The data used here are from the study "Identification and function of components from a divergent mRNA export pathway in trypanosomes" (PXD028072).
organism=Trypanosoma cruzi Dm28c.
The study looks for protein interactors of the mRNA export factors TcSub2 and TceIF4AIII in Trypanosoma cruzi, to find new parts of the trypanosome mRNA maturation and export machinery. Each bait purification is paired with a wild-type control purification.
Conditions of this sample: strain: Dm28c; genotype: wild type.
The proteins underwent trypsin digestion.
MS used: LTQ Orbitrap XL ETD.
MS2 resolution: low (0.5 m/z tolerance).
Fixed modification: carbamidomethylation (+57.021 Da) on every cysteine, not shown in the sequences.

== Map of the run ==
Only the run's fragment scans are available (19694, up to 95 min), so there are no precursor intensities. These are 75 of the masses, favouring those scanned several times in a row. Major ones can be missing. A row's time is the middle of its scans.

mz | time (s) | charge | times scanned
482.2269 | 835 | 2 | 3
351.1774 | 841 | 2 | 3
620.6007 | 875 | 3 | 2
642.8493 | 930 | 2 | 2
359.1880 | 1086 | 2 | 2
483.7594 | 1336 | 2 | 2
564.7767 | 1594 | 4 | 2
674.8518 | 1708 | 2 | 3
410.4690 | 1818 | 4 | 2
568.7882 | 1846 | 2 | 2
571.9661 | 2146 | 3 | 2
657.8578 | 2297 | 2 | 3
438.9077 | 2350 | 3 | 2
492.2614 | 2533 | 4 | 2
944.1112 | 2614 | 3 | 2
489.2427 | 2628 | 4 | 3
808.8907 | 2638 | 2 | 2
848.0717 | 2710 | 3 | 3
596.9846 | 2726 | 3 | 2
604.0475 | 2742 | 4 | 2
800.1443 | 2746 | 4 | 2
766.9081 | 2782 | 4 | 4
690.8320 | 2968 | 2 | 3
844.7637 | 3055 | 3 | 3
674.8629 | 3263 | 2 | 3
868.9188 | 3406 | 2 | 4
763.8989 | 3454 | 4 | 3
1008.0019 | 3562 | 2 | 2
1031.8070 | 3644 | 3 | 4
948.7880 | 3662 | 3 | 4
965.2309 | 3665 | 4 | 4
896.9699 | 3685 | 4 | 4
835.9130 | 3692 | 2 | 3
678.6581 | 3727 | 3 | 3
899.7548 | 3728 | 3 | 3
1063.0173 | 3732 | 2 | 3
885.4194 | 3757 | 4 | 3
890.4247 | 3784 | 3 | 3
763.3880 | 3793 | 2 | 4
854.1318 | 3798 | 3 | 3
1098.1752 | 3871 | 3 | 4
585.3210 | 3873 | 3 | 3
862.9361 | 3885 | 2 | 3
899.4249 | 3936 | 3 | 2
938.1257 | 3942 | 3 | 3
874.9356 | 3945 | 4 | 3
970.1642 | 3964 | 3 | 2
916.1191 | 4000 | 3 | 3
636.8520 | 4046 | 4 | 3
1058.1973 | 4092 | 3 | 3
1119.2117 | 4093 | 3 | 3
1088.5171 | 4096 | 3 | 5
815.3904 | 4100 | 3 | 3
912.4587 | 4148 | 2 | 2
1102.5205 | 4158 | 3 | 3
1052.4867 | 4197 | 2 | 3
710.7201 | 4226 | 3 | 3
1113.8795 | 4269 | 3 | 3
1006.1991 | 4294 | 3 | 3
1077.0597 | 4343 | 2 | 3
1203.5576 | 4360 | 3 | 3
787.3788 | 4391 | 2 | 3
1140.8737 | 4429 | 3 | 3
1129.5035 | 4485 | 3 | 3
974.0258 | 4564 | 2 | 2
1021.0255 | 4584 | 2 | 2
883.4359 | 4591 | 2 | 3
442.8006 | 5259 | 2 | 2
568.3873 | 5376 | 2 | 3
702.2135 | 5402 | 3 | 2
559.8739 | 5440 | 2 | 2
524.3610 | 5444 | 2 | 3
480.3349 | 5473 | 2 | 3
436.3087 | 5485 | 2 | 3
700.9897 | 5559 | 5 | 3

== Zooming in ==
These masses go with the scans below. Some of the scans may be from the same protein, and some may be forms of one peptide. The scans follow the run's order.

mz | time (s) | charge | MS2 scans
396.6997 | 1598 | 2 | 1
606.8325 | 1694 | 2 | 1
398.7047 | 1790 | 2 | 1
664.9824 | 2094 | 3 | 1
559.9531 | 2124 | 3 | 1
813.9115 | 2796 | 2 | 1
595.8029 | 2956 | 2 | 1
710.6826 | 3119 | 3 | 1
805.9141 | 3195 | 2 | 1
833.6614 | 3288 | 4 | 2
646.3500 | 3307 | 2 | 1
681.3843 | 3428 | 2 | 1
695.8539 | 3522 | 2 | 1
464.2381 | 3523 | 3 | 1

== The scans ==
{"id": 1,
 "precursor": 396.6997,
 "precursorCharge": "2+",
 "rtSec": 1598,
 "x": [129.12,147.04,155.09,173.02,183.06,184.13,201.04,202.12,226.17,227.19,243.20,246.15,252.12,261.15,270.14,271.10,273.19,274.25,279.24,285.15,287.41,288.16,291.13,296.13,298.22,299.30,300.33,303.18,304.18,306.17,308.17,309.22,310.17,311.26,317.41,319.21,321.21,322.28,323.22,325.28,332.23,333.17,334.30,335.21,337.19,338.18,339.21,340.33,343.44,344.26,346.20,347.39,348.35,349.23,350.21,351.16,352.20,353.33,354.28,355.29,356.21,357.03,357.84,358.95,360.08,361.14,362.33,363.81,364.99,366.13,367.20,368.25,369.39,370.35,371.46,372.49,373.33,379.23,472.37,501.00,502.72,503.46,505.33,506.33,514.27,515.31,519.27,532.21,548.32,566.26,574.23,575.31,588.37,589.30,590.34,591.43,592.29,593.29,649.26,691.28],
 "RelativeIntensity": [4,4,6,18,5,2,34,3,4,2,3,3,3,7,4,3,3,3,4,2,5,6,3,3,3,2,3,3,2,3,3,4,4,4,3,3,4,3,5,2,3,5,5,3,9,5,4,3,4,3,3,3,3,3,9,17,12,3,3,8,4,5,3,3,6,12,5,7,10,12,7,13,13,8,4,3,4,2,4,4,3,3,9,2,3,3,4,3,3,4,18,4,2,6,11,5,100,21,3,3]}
Matches:
1) AESLMNK: 70%
Fragment annotation: 147.04 y1; 173.02 a2; 183.06 b2-18; 201.04 b2; 261.15 y2; 270.14 b3-18; 288.16 b3; 361.14 y6^2; 505.33 y4; 506.33 y4 isotope; 514.27 b5-18; 532.21 b5; 574.23 y5-18; 592.29 y5; 593.29 y5 isotope

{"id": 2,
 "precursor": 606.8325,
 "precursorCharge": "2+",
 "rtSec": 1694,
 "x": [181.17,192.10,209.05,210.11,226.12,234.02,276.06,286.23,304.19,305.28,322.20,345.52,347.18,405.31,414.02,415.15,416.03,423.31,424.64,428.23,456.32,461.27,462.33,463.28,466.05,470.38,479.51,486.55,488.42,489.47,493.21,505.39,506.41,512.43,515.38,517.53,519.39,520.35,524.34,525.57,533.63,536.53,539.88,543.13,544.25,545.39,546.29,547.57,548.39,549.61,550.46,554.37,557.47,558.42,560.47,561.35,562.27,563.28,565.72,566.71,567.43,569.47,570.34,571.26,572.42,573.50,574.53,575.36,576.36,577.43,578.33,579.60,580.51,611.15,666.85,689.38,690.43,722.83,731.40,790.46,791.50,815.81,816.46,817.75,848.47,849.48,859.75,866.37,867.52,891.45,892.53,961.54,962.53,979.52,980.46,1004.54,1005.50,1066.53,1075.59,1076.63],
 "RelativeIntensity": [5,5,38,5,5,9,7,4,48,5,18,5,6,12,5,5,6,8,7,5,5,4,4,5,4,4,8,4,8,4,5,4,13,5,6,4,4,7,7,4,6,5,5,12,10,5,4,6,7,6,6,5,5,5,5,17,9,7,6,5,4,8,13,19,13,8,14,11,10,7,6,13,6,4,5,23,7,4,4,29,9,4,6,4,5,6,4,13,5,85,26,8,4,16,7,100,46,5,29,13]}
Matches:
1) HAITTSPSAISK: 99%
Fragment annotation: 181.17 a2; 209.05 b2; 234.02 y2; 304.19 b3-18; 322.20 b3; 347.18 y3; 405.31 b4-18; 423.31 b4; 505.39 y5; 506.41 b5-18; 524.34 b5; 689.38 y7; 790.46 y8; 791.50 y8 isotope; 848.47 b9-18; 866.37 b9; 867.52 b9 isotope; 891.45 y9; 892.53 y9 isotope; 961.54 b10-18; 962.53 b10-18 isotope; 979.52 b10; 980.46 b10 isotope; 1004.54 y10; 1005.50 y10 isotope; 1066.53 b11; 1075.59 y11; 1076.63 y11 isotope

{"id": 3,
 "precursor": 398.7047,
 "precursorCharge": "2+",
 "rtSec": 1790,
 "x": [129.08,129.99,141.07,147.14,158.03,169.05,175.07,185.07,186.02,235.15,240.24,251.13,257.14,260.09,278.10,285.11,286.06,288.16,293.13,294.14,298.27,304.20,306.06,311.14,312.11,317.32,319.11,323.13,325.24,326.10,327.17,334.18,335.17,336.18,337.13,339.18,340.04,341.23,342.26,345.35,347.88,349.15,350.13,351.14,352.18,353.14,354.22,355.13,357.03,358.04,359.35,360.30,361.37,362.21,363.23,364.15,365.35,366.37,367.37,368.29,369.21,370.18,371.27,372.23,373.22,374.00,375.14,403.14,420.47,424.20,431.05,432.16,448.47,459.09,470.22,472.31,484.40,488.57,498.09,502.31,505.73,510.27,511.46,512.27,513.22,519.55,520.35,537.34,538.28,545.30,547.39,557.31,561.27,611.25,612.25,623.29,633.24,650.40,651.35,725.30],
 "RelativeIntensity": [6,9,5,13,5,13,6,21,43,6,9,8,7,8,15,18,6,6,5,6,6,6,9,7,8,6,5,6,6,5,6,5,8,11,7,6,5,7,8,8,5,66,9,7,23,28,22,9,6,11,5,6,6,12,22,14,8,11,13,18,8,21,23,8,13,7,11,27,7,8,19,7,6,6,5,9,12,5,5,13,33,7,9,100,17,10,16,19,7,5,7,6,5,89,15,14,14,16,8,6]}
Matches:
1) ANVYAMK: 99%
Fragment annotation: 129.08 y1-18; 147.14 y1; 158.03 a2; 169.05 b2-17; 186.02 b2; 257.14 a3; 260.09 y2-18; 278.10 y2; 285.11 b3; 349.15 y3; 350.13 y3 isotope; 363.23 y6^2; 512.27 y4; 513.22 y4 isotope; 611.25 y5; 612.25 y5 isotope; 633.24 b6-17; 650.40 b6; 651.35 b6 isotope; 725.30 y6

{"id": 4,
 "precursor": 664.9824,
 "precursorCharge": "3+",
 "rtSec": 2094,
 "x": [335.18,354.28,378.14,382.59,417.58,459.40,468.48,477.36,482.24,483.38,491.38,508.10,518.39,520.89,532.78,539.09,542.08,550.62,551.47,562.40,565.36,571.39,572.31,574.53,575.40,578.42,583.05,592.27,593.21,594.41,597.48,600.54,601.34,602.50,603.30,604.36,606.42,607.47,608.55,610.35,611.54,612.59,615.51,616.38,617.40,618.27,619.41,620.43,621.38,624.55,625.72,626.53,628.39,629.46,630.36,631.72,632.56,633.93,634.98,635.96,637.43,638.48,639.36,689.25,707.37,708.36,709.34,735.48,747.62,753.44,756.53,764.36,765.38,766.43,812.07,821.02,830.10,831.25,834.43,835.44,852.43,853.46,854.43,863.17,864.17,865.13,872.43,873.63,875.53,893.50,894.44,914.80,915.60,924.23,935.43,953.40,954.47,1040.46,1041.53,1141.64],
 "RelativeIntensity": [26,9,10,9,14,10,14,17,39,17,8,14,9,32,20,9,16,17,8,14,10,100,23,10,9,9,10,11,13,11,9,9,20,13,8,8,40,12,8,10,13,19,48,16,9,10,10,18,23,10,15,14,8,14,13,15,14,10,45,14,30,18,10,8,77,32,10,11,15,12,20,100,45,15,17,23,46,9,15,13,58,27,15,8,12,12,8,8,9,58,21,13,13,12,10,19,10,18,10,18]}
Matches:
1) LHEQGTSVTM(ox)EGPQFSTK: 99%
Fragment annotation: 335.18 y3; 477.36 b9^2; 482.24 y4; 483.38 y4 isotope; 491.38 b4-17; 520.89 y9^2; 565.36 b5; 571.39 y10^2; 592.27 y5-18; 606.42 b11-18^2; 610.35 y5; 615.51 b11^2; 634.98 b12-18^2; 707.37 y6; 708.36 y6 isotope; 753.44 b7; 756.53 b14^2; 764.36 y7; 765.38 y7 isotope; 830.10 b15^2; 834.43 b8-18; 852.43 b8; 853.46 b8 isotope; 893.50 y8; 894.44 y8 isotope; 953.40 b9; 954.47 b9 isotope; 1040.46 y9; 1041.53 y9 isotope

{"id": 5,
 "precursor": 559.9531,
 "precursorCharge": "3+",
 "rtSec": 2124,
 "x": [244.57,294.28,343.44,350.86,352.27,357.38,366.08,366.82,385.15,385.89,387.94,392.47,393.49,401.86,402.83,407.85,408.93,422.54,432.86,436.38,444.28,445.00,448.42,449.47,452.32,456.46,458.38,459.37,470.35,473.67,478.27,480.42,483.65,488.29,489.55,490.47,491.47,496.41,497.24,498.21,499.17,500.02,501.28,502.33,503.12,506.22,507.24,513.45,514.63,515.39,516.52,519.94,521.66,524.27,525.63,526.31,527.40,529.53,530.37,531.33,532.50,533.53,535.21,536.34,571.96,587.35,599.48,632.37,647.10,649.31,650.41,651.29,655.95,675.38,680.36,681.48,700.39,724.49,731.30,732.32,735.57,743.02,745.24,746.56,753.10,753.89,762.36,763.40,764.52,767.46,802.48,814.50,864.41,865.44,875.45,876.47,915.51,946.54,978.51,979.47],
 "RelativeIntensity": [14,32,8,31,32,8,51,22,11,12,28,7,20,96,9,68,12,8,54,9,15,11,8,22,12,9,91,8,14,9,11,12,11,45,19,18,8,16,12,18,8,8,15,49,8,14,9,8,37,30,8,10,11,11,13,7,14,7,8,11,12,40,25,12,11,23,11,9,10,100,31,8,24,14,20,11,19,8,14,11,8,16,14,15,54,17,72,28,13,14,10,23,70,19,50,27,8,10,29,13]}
Matches:
1) HGVGHVLNPSEVNYR: 99%
Fragment annotation: 294.28 b3 or b6^2; 350.86 b7^2; 407.85 b8^2; 432.86 y7^2; 452.32 y3; 456.46 b9^2; 488.29 b5; 500.02 b10^2; 502.33 b14^3; 514.63 y14^3; 587.35 b6; 680.36 y5; 681.48 y5 isotope; 700.39 b7; 767.46 y6; 814.50 b8; 864.41 y7; 865.44 y7 isotope; 978.51 y8; 979.47 y8 isotope

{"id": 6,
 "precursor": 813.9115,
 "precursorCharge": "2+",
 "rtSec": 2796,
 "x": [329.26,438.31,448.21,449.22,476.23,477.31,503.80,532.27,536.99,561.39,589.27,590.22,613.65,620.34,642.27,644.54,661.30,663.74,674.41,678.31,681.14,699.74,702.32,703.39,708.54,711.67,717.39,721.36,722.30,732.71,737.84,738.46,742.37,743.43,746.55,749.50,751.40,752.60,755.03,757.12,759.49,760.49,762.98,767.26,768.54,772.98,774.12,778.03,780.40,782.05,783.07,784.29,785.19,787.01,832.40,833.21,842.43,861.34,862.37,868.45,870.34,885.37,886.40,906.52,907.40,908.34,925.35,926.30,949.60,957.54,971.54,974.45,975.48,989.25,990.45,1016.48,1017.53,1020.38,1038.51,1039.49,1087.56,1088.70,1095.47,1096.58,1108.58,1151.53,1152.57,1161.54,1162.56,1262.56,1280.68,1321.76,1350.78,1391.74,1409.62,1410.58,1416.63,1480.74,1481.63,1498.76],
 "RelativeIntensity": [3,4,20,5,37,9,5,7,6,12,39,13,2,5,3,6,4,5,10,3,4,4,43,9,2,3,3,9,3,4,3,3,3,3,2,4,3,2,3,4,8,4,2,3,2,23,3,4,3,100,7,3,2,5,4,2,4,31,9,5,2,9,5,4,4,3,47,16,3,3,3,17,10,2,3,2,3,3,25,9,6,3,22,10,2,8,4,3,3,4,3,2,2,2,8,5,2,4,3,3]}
Matches:
1) (pyro)-QLGGHLIGM(ox)TTATEAK: 99%
Fragment annotation: 448.21 y4; 449.22 y4 isotope; 476.23 b5; 477.31 b5 isotope; 561.39 a6; 589.27 b6; 590.22 b6 isotope; 620.34 y6; 674.41 a7; 702.32 b7; 703.39 b7 isotope; 721.36 y7; 722.30 y7 isotope; 742.37 b8-17; 759.49 b8; 760.49 b8 isotope; 868.45 y8; 906.52 b9; 925.35 y9; 926.30 y9 isotope; 990.45 b10-17; 1020.38 y10-18; 1038.51 y10; 1039.49 y10 isotope; 1108.58 b11; 1161.54 b12-18; 1262.56 b13-18; 1280.68 b13; 1409.62 b14; 1410.58 b14 isotope; 1480.74 b15; 1481.63 b15 isotope; 1498.76 y15-17

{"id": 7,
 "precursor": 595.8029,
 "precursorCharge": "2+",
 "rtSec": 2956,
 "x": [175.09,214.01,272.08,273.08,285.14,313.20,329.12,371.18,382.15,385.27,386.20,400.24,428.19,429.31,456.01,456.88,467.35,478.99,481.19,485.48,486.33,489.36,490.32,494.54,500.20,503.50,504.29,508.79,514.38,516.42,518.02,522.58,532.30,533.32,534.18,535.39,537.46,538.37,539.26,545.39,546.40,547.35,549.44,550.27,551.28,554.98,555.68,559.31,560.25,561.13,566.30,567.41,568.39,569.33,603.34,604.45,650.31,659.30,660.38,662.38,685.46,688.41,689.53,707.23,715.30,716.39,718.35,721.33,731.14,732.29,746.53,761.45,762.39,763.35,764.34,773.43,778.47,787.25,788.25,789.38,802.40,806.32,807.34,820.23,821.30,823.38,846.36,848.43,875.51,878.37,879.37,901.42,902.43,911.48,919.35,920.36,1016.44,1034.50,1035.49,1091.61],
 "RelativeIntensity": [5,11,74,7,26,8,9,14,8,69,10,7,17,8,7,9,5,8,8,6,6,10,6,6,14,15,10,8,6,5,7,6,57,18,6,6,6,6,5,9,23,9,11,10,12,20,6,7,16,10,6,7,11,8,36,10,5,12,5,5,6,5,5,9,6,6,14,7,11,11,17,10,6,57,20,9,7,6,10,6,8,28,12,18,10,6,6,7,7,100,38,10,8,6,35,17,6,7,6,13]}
Matches:
1) VGGVDCAFLPR: 99%
Fragment annotation: 175.09 y1; 214.01 b3; 272.08 y2; 285.14 a4; 313.20 b4; 382.15 y6^2; 385.27 y3; 386.20 y3 isotope; 400.24 a5; 428.19 b5; 489.36 y8^2; 514.38 y4-18; 532.30 y4; 533.32 y4 isotope; 546.40 y10^2; 560.25 a6; 603.34 y5; 604.45 y5 isotope; 659.30 b7; 660.38 b7 isotope; 763.35 y6; 764.34 y6 isotope; 788.25 b8-18; 789.38 b8-18 isotope; 806.32 b8; 807.34 b8 isotope; 878.37 y7; 879.37 y7 isotope; 901.42 b9-18; 902.43 b9-18 isotope; 919.35 b9; 920.36 b9 isotope; 1034.50 y9; 1035.49 y9 isotope; 1091.61 y10

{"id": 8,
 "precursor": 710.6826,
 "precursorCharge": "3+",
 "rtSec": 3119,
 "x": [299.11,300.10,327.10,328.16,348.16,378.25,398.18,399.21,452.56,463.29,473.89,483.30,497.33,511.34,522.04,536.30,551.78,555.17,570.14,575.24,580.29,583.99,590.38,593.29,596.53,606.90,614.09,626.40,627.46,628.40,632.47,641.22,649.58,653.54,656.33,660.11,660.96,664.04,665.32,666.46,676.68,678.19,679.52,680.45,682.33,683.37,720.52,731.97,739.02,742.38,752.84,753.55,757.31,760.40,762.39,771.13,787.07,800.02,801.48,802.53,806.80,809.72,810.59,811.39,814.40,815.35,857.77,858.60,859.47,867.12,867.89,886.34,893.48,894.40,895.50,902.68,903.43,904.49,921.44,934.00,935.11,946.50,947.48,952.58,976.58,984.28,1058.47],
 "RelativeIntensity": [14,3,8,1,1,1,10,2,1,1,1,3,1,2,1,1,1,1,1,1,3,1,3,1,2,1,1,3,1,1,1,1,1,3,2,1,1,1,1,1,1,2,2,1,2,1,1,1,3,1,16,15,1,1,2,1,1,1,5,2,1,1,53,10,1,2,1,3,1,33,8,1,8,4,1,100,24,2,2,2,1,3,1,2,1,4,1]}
Matches:
1) YYAIDTPFGRPSGDICVAK: 99%
Fragment annotation: 299.11 a2; 327.10 b2; 398.18 b3; 399.21 b3 isotope; 483.30 a4; 580.29 y11^2; 590.38 y5; 626.40 b5; 627.46 b5 isotope; 752.84 y14^2; 801.48 y15-18^2; 810.59 y15^2; 867.12 y16^2; 893.48 y17-18^2; 902.68 y17^2; 946.50 y9; 947.48 y9 isotope

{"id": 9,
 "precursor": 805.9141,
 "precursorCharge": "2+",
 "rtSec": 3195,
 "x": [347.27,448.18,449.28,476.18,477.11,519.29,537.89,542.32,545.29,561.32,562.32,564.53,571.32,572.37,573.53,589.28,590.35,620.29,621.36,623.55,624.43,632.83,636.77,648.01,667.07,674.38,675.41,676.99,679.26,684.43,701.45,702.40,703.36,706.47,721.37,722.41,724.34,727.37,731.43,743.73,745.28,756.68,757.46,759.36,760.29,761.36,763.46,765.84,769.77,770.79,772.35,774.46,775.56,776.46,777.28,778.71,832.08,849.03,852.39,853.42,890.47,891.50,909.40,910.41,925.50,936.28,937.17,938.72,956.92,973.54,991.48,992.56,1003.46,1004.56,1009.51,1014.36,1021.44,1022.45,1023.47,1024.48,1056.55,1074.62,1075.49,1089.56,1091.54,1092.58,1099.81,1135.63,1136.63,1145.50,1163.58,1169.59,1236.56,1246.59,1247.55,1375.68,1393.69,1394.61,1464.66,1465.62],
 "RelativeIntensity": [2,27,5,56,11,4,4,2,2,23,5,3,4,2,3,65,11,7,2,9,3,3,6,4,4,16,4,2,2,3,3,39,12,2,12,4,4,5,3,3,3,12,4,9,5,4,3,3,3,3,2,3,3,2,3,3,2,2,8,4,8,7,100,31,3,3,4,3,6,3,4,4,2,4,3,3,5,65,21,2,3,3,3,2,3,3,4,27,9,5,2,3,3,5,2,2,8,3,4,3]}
Relative to scan 6, the neutral mass is about 15.99 Da lighter. The peaks in common include scan 6's b5, b6, b7, b8, y4, y6 and y7. Moved by the same mass: that scan's b9 to 890.47, b11 to 1092.58, b14 to 1393.69, b15 to 1464.66, y8 to 852.39.
Matches:
1) (pyro)-QLGGHLIGMTTATEAK: 99%
Fragment annotation: 347.27 y3; 448.18 y4; 449.28 y4 isotope; 476.18 b5; 477.11 b5 isotope; 519.29 y5; 561.32 a6; 571.32 b6-18; 589.28 b6; 590.35 b6 isotope; 620.29 y6; 621.36 y6 isotope; 674.38 a7; 684.43 b7-18; 702.40 b7; 721.37 y7; 722.41 y7 isotope; 731.43 a8; 759.36 b8; 760.29 b8 isotope; 852.39 y8; 853.42 y8 isotope; 890.47 b9; 909.40 y9; 910.41 y9 isotope; 973.54 b10-18; 991.48 b10; 1004.56 y10-18; 1022.45 y10; 1023.47 y10 isotope; 1075.49 b11-17; 1092.58 b11; 1135.63 y11; 1136.63 y11 isotope; 1145.50 b12-18; 1163.58 b12; 1236.56 a13; 1246.59 b13-18; 1375.68 b14-18; 1393.69 b14; 1394.61 b14 isotope; 1464.66 b15; 1465.62 b15 isotope

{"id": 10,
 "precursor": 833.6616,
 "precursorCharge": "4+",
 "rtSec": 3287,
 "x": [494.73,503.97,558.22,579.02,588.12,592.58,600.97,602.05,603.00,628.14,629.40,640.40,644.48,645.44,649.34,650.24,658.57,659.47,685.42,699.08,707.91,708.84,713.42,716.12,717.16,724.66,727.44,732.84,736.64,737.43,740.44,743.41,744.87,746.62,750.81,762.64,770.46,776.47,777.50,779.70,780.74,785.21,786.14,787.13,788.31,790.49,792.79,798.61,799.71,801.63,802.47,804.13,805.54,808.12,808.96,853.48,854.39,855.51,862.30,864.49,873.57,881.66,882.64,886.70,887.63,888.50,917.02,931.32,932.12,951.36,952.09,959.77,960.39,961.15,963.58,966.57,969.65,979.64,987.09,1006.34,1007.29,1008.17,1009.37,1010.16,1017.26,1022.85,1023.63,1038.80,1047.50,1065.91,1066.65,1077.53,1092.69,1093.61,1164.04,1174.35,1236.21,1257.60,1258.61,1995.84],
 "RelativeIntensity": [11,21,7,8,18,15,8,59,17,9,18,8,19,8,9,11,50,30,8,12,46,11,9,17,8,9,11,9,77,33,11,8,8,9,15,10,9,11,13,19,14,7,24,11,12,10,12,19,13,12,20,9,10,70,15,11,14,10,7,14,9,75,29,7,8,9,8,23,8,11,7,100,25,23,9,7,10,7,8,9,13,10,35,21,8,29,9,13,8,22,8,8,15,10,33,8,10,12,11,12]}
Matches:
1) (ac)-SHCSNPHGSPVLVGVFGGSGVYQLHNLNEVK: 99%
Fragment annotation: 503.97 b9^2; 588.12 y16^3; 602.05 b11^2 or y5; 628.14 b5; 629.40 y10^2; 658.57 b12^2; 707.91 b13^2; 736.64 b14^2; 779.70 y14^2; 786.14 b15^2; 808.12 y15^2; 853.48 y7; 862.30 b7; 881.66 y16^2; 931.32 y17^2; 959.77 y18^2; 960.39 b19^2; 966.57 y8; 979.64 b20-18^2; 1006.34 b9; 1009.37 y19^2; 1022.85 y29^3; 1065.91 y20^2; 1077.53 y9-17; 1164.04 y22^2; 1257.60 y10; 1258.61 y10 isotope

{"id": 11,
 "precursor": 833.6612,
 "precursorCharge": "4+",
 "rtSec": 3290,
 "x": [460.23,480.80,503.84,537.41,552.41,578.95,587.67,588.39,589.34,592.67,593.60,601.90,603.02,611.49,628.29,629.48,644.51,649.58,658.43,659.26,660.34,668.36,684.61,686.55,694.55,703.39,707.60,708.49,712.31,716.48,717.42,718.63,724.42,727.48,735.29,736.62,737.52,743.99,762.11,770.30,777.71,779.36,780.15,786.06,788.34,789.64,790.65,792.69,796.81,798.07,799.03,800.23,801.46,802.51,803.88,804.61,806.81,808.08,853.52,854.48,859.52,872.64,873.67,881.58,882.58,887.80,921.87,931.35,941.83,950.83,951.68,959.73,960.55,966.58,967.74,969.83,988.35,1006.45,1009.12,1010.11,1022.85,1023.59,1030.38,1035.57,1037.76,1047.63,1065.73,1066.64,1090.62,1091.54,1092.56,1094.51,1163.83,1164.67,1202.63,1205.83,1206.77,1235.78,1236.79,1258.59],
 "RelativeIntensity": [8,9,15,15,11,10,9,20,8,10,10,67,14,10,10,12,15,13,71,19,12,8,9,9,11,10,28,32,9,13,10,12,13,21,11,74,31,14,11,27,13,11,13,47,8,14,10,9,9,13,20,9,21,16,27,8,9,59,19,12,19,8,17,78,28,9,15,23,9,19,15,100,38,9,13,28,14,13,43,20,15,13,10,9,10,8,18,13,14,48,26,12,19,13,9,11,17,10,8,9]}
Same precursor as scan 10 and at about the same time. The peaks in common include that scan's y7, y8, y15^2, y16^2, y18^2, y19^2, y20^2 and y22^2.
Matches:
1) (ac)-SHCSNPHGSPVLVGVFGGSGVYQLHNLNEVK: 99%
Fragment annotation: 552.41 b10^2; 601.90 b11^2; 628.29 b5; 658.43 b12^2; 716.48 y6; 736.62 b14^2; 786.06 b15^2; 808.08 y15^2; 853.52 y7; 854.48 y7 isotope; 859.52 b16^2; 881.58 y16^2; 959.73 y18^2; 966.58 y8; 988.35 b9-18 or b20^2; 1006.45 b9; 1009.12 y19^2; 1065.73 y20^2; 1094.51 y9; 1163.83 y22^2; 1202.63 b11; 1235.78 y24^2

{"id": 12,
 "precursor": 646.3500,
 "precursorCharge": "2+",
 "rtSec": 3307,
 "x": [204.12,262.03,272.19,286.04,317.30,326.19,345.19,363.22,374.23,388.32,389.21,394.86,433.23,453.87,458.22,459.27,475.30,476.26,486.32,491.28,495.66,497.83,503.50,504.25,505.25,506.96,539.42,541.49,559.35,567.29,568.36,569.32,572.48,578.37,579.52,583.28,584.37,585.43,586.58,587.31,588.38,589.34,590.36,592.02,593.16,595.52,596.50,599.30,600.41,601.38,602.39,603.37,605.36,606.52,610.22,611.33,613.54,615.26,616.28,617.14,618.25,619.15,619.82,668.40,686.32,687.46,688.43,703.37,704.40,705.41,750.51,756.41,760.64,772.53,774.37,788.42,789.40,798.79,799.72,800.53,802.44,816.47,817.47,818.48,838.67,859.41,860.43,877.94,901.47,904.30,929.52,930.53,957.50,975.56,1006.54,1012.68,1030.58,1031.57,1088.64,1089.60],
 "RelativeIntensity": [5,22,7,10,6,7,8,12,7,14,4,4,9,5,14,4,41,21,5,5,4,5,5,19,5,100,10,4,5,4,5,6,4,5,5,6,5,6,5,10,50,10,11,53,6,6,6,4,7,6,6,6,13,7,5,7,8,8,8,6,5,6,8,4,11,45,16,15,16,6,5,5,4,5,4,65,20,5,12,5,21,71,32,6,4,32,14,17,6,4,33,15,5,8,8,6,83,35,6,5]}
Matches:
1) TCTLEVISALGK: 99%
Fragment annotation: 204.12 y2; 262.03 b2; 317.30 y3; 345.19 b3-18; 363.22 b3; 388.32 y4; 389.21 y4 isotope; 458.22 b4-18; 459.27 b4-18 isotope; 475.30 y5; 476.26 b4; 587.31 b5-18; 588.38 y6; 589.34 y6 isotope; 605.36 b5; 686.32 b6-18; 687.46 y7; 688.43 y7 isotope; 704.40 b6; 705.41 b6 isotope; 816.47 y8; 929.52 y9; 930.53 y9 isotope; 957.50 b9-18; 975.56 b9; 1012.68 y10-18; 1030.58 y10; 1031.57 y10 isotope; 1088.64 b10; 1089.60 b10 isotope

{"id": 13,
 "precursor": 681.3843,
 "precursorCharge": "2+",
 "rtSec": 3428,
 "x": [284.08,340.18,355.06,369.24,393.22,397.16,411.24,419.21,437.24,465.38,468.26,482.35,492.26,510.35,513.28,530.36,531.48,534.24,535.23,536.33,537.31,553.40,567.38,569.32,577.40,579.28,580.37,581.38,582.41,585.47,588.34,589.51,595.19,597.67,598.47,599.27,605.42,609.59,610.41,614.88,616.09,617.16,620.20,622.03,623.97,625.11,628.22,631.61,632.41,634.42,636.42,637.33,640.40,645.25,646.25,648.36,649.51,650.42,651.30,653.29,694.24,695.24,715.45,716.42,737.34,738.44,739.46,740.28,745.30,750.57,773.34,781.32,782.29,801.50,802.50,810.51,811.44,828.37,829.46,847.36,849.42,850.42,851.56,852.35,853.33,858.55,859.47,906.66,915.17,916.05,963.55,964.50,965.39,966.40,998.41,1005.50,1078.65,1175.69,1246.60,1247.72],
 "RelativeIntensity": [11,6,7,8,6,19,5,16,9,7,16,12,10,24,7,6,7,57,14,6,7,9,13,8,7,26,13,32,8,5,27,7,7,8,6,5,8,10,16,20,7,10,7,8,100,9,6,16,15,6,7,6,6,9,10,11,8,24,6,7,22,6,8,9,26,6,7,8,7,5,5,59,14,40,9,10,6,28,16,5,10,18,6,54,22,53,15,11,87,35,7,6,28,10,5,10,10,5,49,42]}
Matches:
1) LAVLLASCPHLAP: 99%
Fragment annotation: 284.08 b3; 369.24 a4; 397.16 b4; 419.21 y4-18; 437.24 y4; 482.35 a5; 492.26 b5-18; 510.35 b5; 534.24 y5; 535.23 y5 isotope; 581.38 b6; 582.41 b6 isotope; 623.97 b12^2; 640.40 a7; 650.42 b7-18; 651.30 b7-18 isotope; 694.24 y6; 695.24 y6 isotope; 781.32 y7; 782.29 y7 isotope; 828.37 b8; 829.46 b8 isotope; 852.35 y8; 853.33 y8 isotope; 965.39 y9; 966.40 y9 isotope; 1078.65 y10; 1175.69 b11; 1246.60 b12; 1247.72 b12 isotope

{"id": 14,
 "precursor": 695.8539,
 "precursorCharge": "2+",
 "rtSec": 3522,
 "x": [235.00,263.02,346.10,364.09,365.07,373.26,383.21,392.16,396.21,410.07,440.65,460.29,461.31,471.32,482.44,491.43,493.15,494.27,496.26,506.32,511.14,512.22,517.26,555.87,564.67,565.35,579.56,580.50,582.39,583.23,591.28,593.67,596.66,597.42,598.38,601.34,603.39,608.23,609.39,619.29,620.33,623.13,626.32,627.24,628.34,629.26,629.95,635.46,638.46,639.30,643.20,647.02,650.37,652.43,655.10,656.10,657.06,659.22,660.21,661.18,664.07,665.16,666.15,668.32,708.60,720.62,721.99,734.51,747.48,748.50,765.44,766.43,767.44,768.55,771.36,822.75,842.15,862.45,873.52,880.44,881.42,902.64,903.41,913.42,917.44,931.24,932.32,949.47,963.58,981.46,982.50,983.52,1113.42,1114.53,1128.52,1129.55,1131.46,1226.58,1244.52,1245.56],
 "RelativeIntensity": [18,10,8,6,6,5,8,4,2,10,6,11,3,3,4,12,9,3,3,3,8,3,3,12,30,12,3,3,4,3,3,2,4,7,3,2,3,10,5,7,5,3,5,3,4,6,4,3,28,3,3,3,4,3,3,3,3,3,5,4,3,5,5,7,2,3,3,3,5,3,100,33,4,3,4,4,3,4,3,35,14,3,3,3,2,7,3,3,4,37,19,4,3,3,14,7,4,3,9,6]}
Matches:
1) DFFTDPAHSLLK: 99%
Fragment annotation: 235.00 a2; 263.02 b2; 373.26 y3; 383.21 y7^2; 392.16 b3-18; 410.07 b3; 460.29 y4; 461.31 y4 isotope; 491.43 y9^2; 493.15 b4-18; 494.27 b4-18 isotope; 511.14 b4; 512.22 b4 isotope; 555.87 y10-18^2; 564.67 y10^2; 597.42 y5; 598.38 y5 isotope; 608.23 b5-18; 609.39 b5-18 isotope; 626.32 b5; 638.46 y11^2; 650.37 y6-18; 668.32 y6; 747.48 y7-18; 748.50 y7-18 isotope; 765.44 y7; 766.43 y7 isotope; 862.45 y8-18; 880.44 y8; 881.42 y8 isotope; 931.24 b8; 932.32 b8 isotope; 981.46 y9; 982.50 y9 isotope; 1113.42 b10-18; 1128.52 y10; 1129.55 y10 isotope; 1131.46 b10; 1226.58 b11-18; 1244.52 b11; 1245.56 b11 isotope

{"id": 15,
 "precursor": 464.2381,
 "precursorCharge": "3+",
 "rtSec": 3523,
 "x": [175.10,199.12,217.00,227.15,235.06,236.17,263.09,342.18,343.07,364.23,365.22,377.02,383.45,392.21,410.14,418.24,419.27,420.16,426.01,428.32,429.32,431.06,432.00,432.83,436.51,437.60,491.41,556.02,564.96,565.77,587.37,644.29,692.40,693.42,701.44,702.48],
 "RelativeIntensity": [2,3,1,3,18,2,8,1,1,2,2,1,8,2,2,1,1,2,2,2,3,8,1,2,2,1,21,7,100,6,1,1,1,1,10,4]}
Same neutral mass as scan 14, at another charge and at about the same time. Shared peaks include that scan's b2, y7^2, y9^2 and y10^2.
Matches:
1) DFFTDPAHSLLK: 90%
Fragment annotation: 235.06 a2; 263.09 b2; 383.45 y7^2; 392.21 b3-18; 491.41 y9^2; 556.02 y10-18^2; 564.96 y10^2

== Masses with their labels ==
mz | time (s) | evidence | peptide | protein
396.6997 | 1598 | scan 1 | AESLMNK (uncertain) | Purine nucleoside phosphorylase (A0A2V2V2P8), if the peptide is right
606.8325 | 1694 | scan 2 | HAITTSPSAISK | Purine nucleoside phosphorylase (A0A2V2V2P8)
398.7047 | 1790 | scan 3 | ANVYAMK | Purine nucleoside phosphorylase (A0A2V2V2P8)
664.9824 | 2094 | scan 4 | LHEQGTSVTM(ox)EGPQFSTK | Purine nucleoside phosphorylase (A0A2V2V2P8)
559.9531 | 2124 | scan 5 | HGVGHVLNPSEVNYR | Purine nucleoside phosphorylase (A0A2V2V2P8)
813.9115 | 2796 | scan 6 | (pyro)-QLGGHLIGM(ox)TTATEAK | Purine nucleoside phosphorylase (A0A2V2V2P8)
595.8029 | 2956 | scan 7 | VGGVDCAFLPR | Purine nucleoside phosphorylase (A0A2V2V2P8)
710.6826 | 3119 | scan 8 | YYAIDTPFGRPSGDICVAK | Purine nucleoside phosphorylase (A0A2V2V2P8)
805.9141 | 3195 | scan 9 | (pyro)-QLGGHLIGMTTATEAK | Purine nucleoside phosphorylase (A0A2V2V2P8)
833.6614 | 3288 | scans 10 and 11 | (ac)-SHCSNPHGSPVLVGVFGGSGVYQLHNLNEVK | Purine nucleoside phosphorylase (A0A2V2V2P8)
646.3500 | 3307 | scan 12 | TCTLEVISALGK | Purine nucleoside phosphorylase (A0A2V2V2P8)
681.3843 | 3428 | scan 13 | LAVLLASCPHLAP | Purine nucleoside phosphorylase (A0A2V2V2P8)
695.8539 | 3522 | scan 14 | DFFTDPAHSLLK | Purine nucleoside phosphorylase (A0A2V2V2P8)
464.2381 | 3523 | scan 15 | DFFTDPAHSLLK | Purine nucleoside phosphorylase (A0A2V2V2P8)

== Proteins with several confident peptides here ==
- Scans 2, 3, 4, 5, 6, 7, 8, 9, 10, 11, 12, 13, 14 and 15: 11 peptides of Purine nucleoside phosphorylase (C3747_65g62, A0A2V2V2P8). These scans cover residues 2-84, 169-186, 194-209, 254-289 and 295-307 of its 307 residues. Scan 1 may belong here too.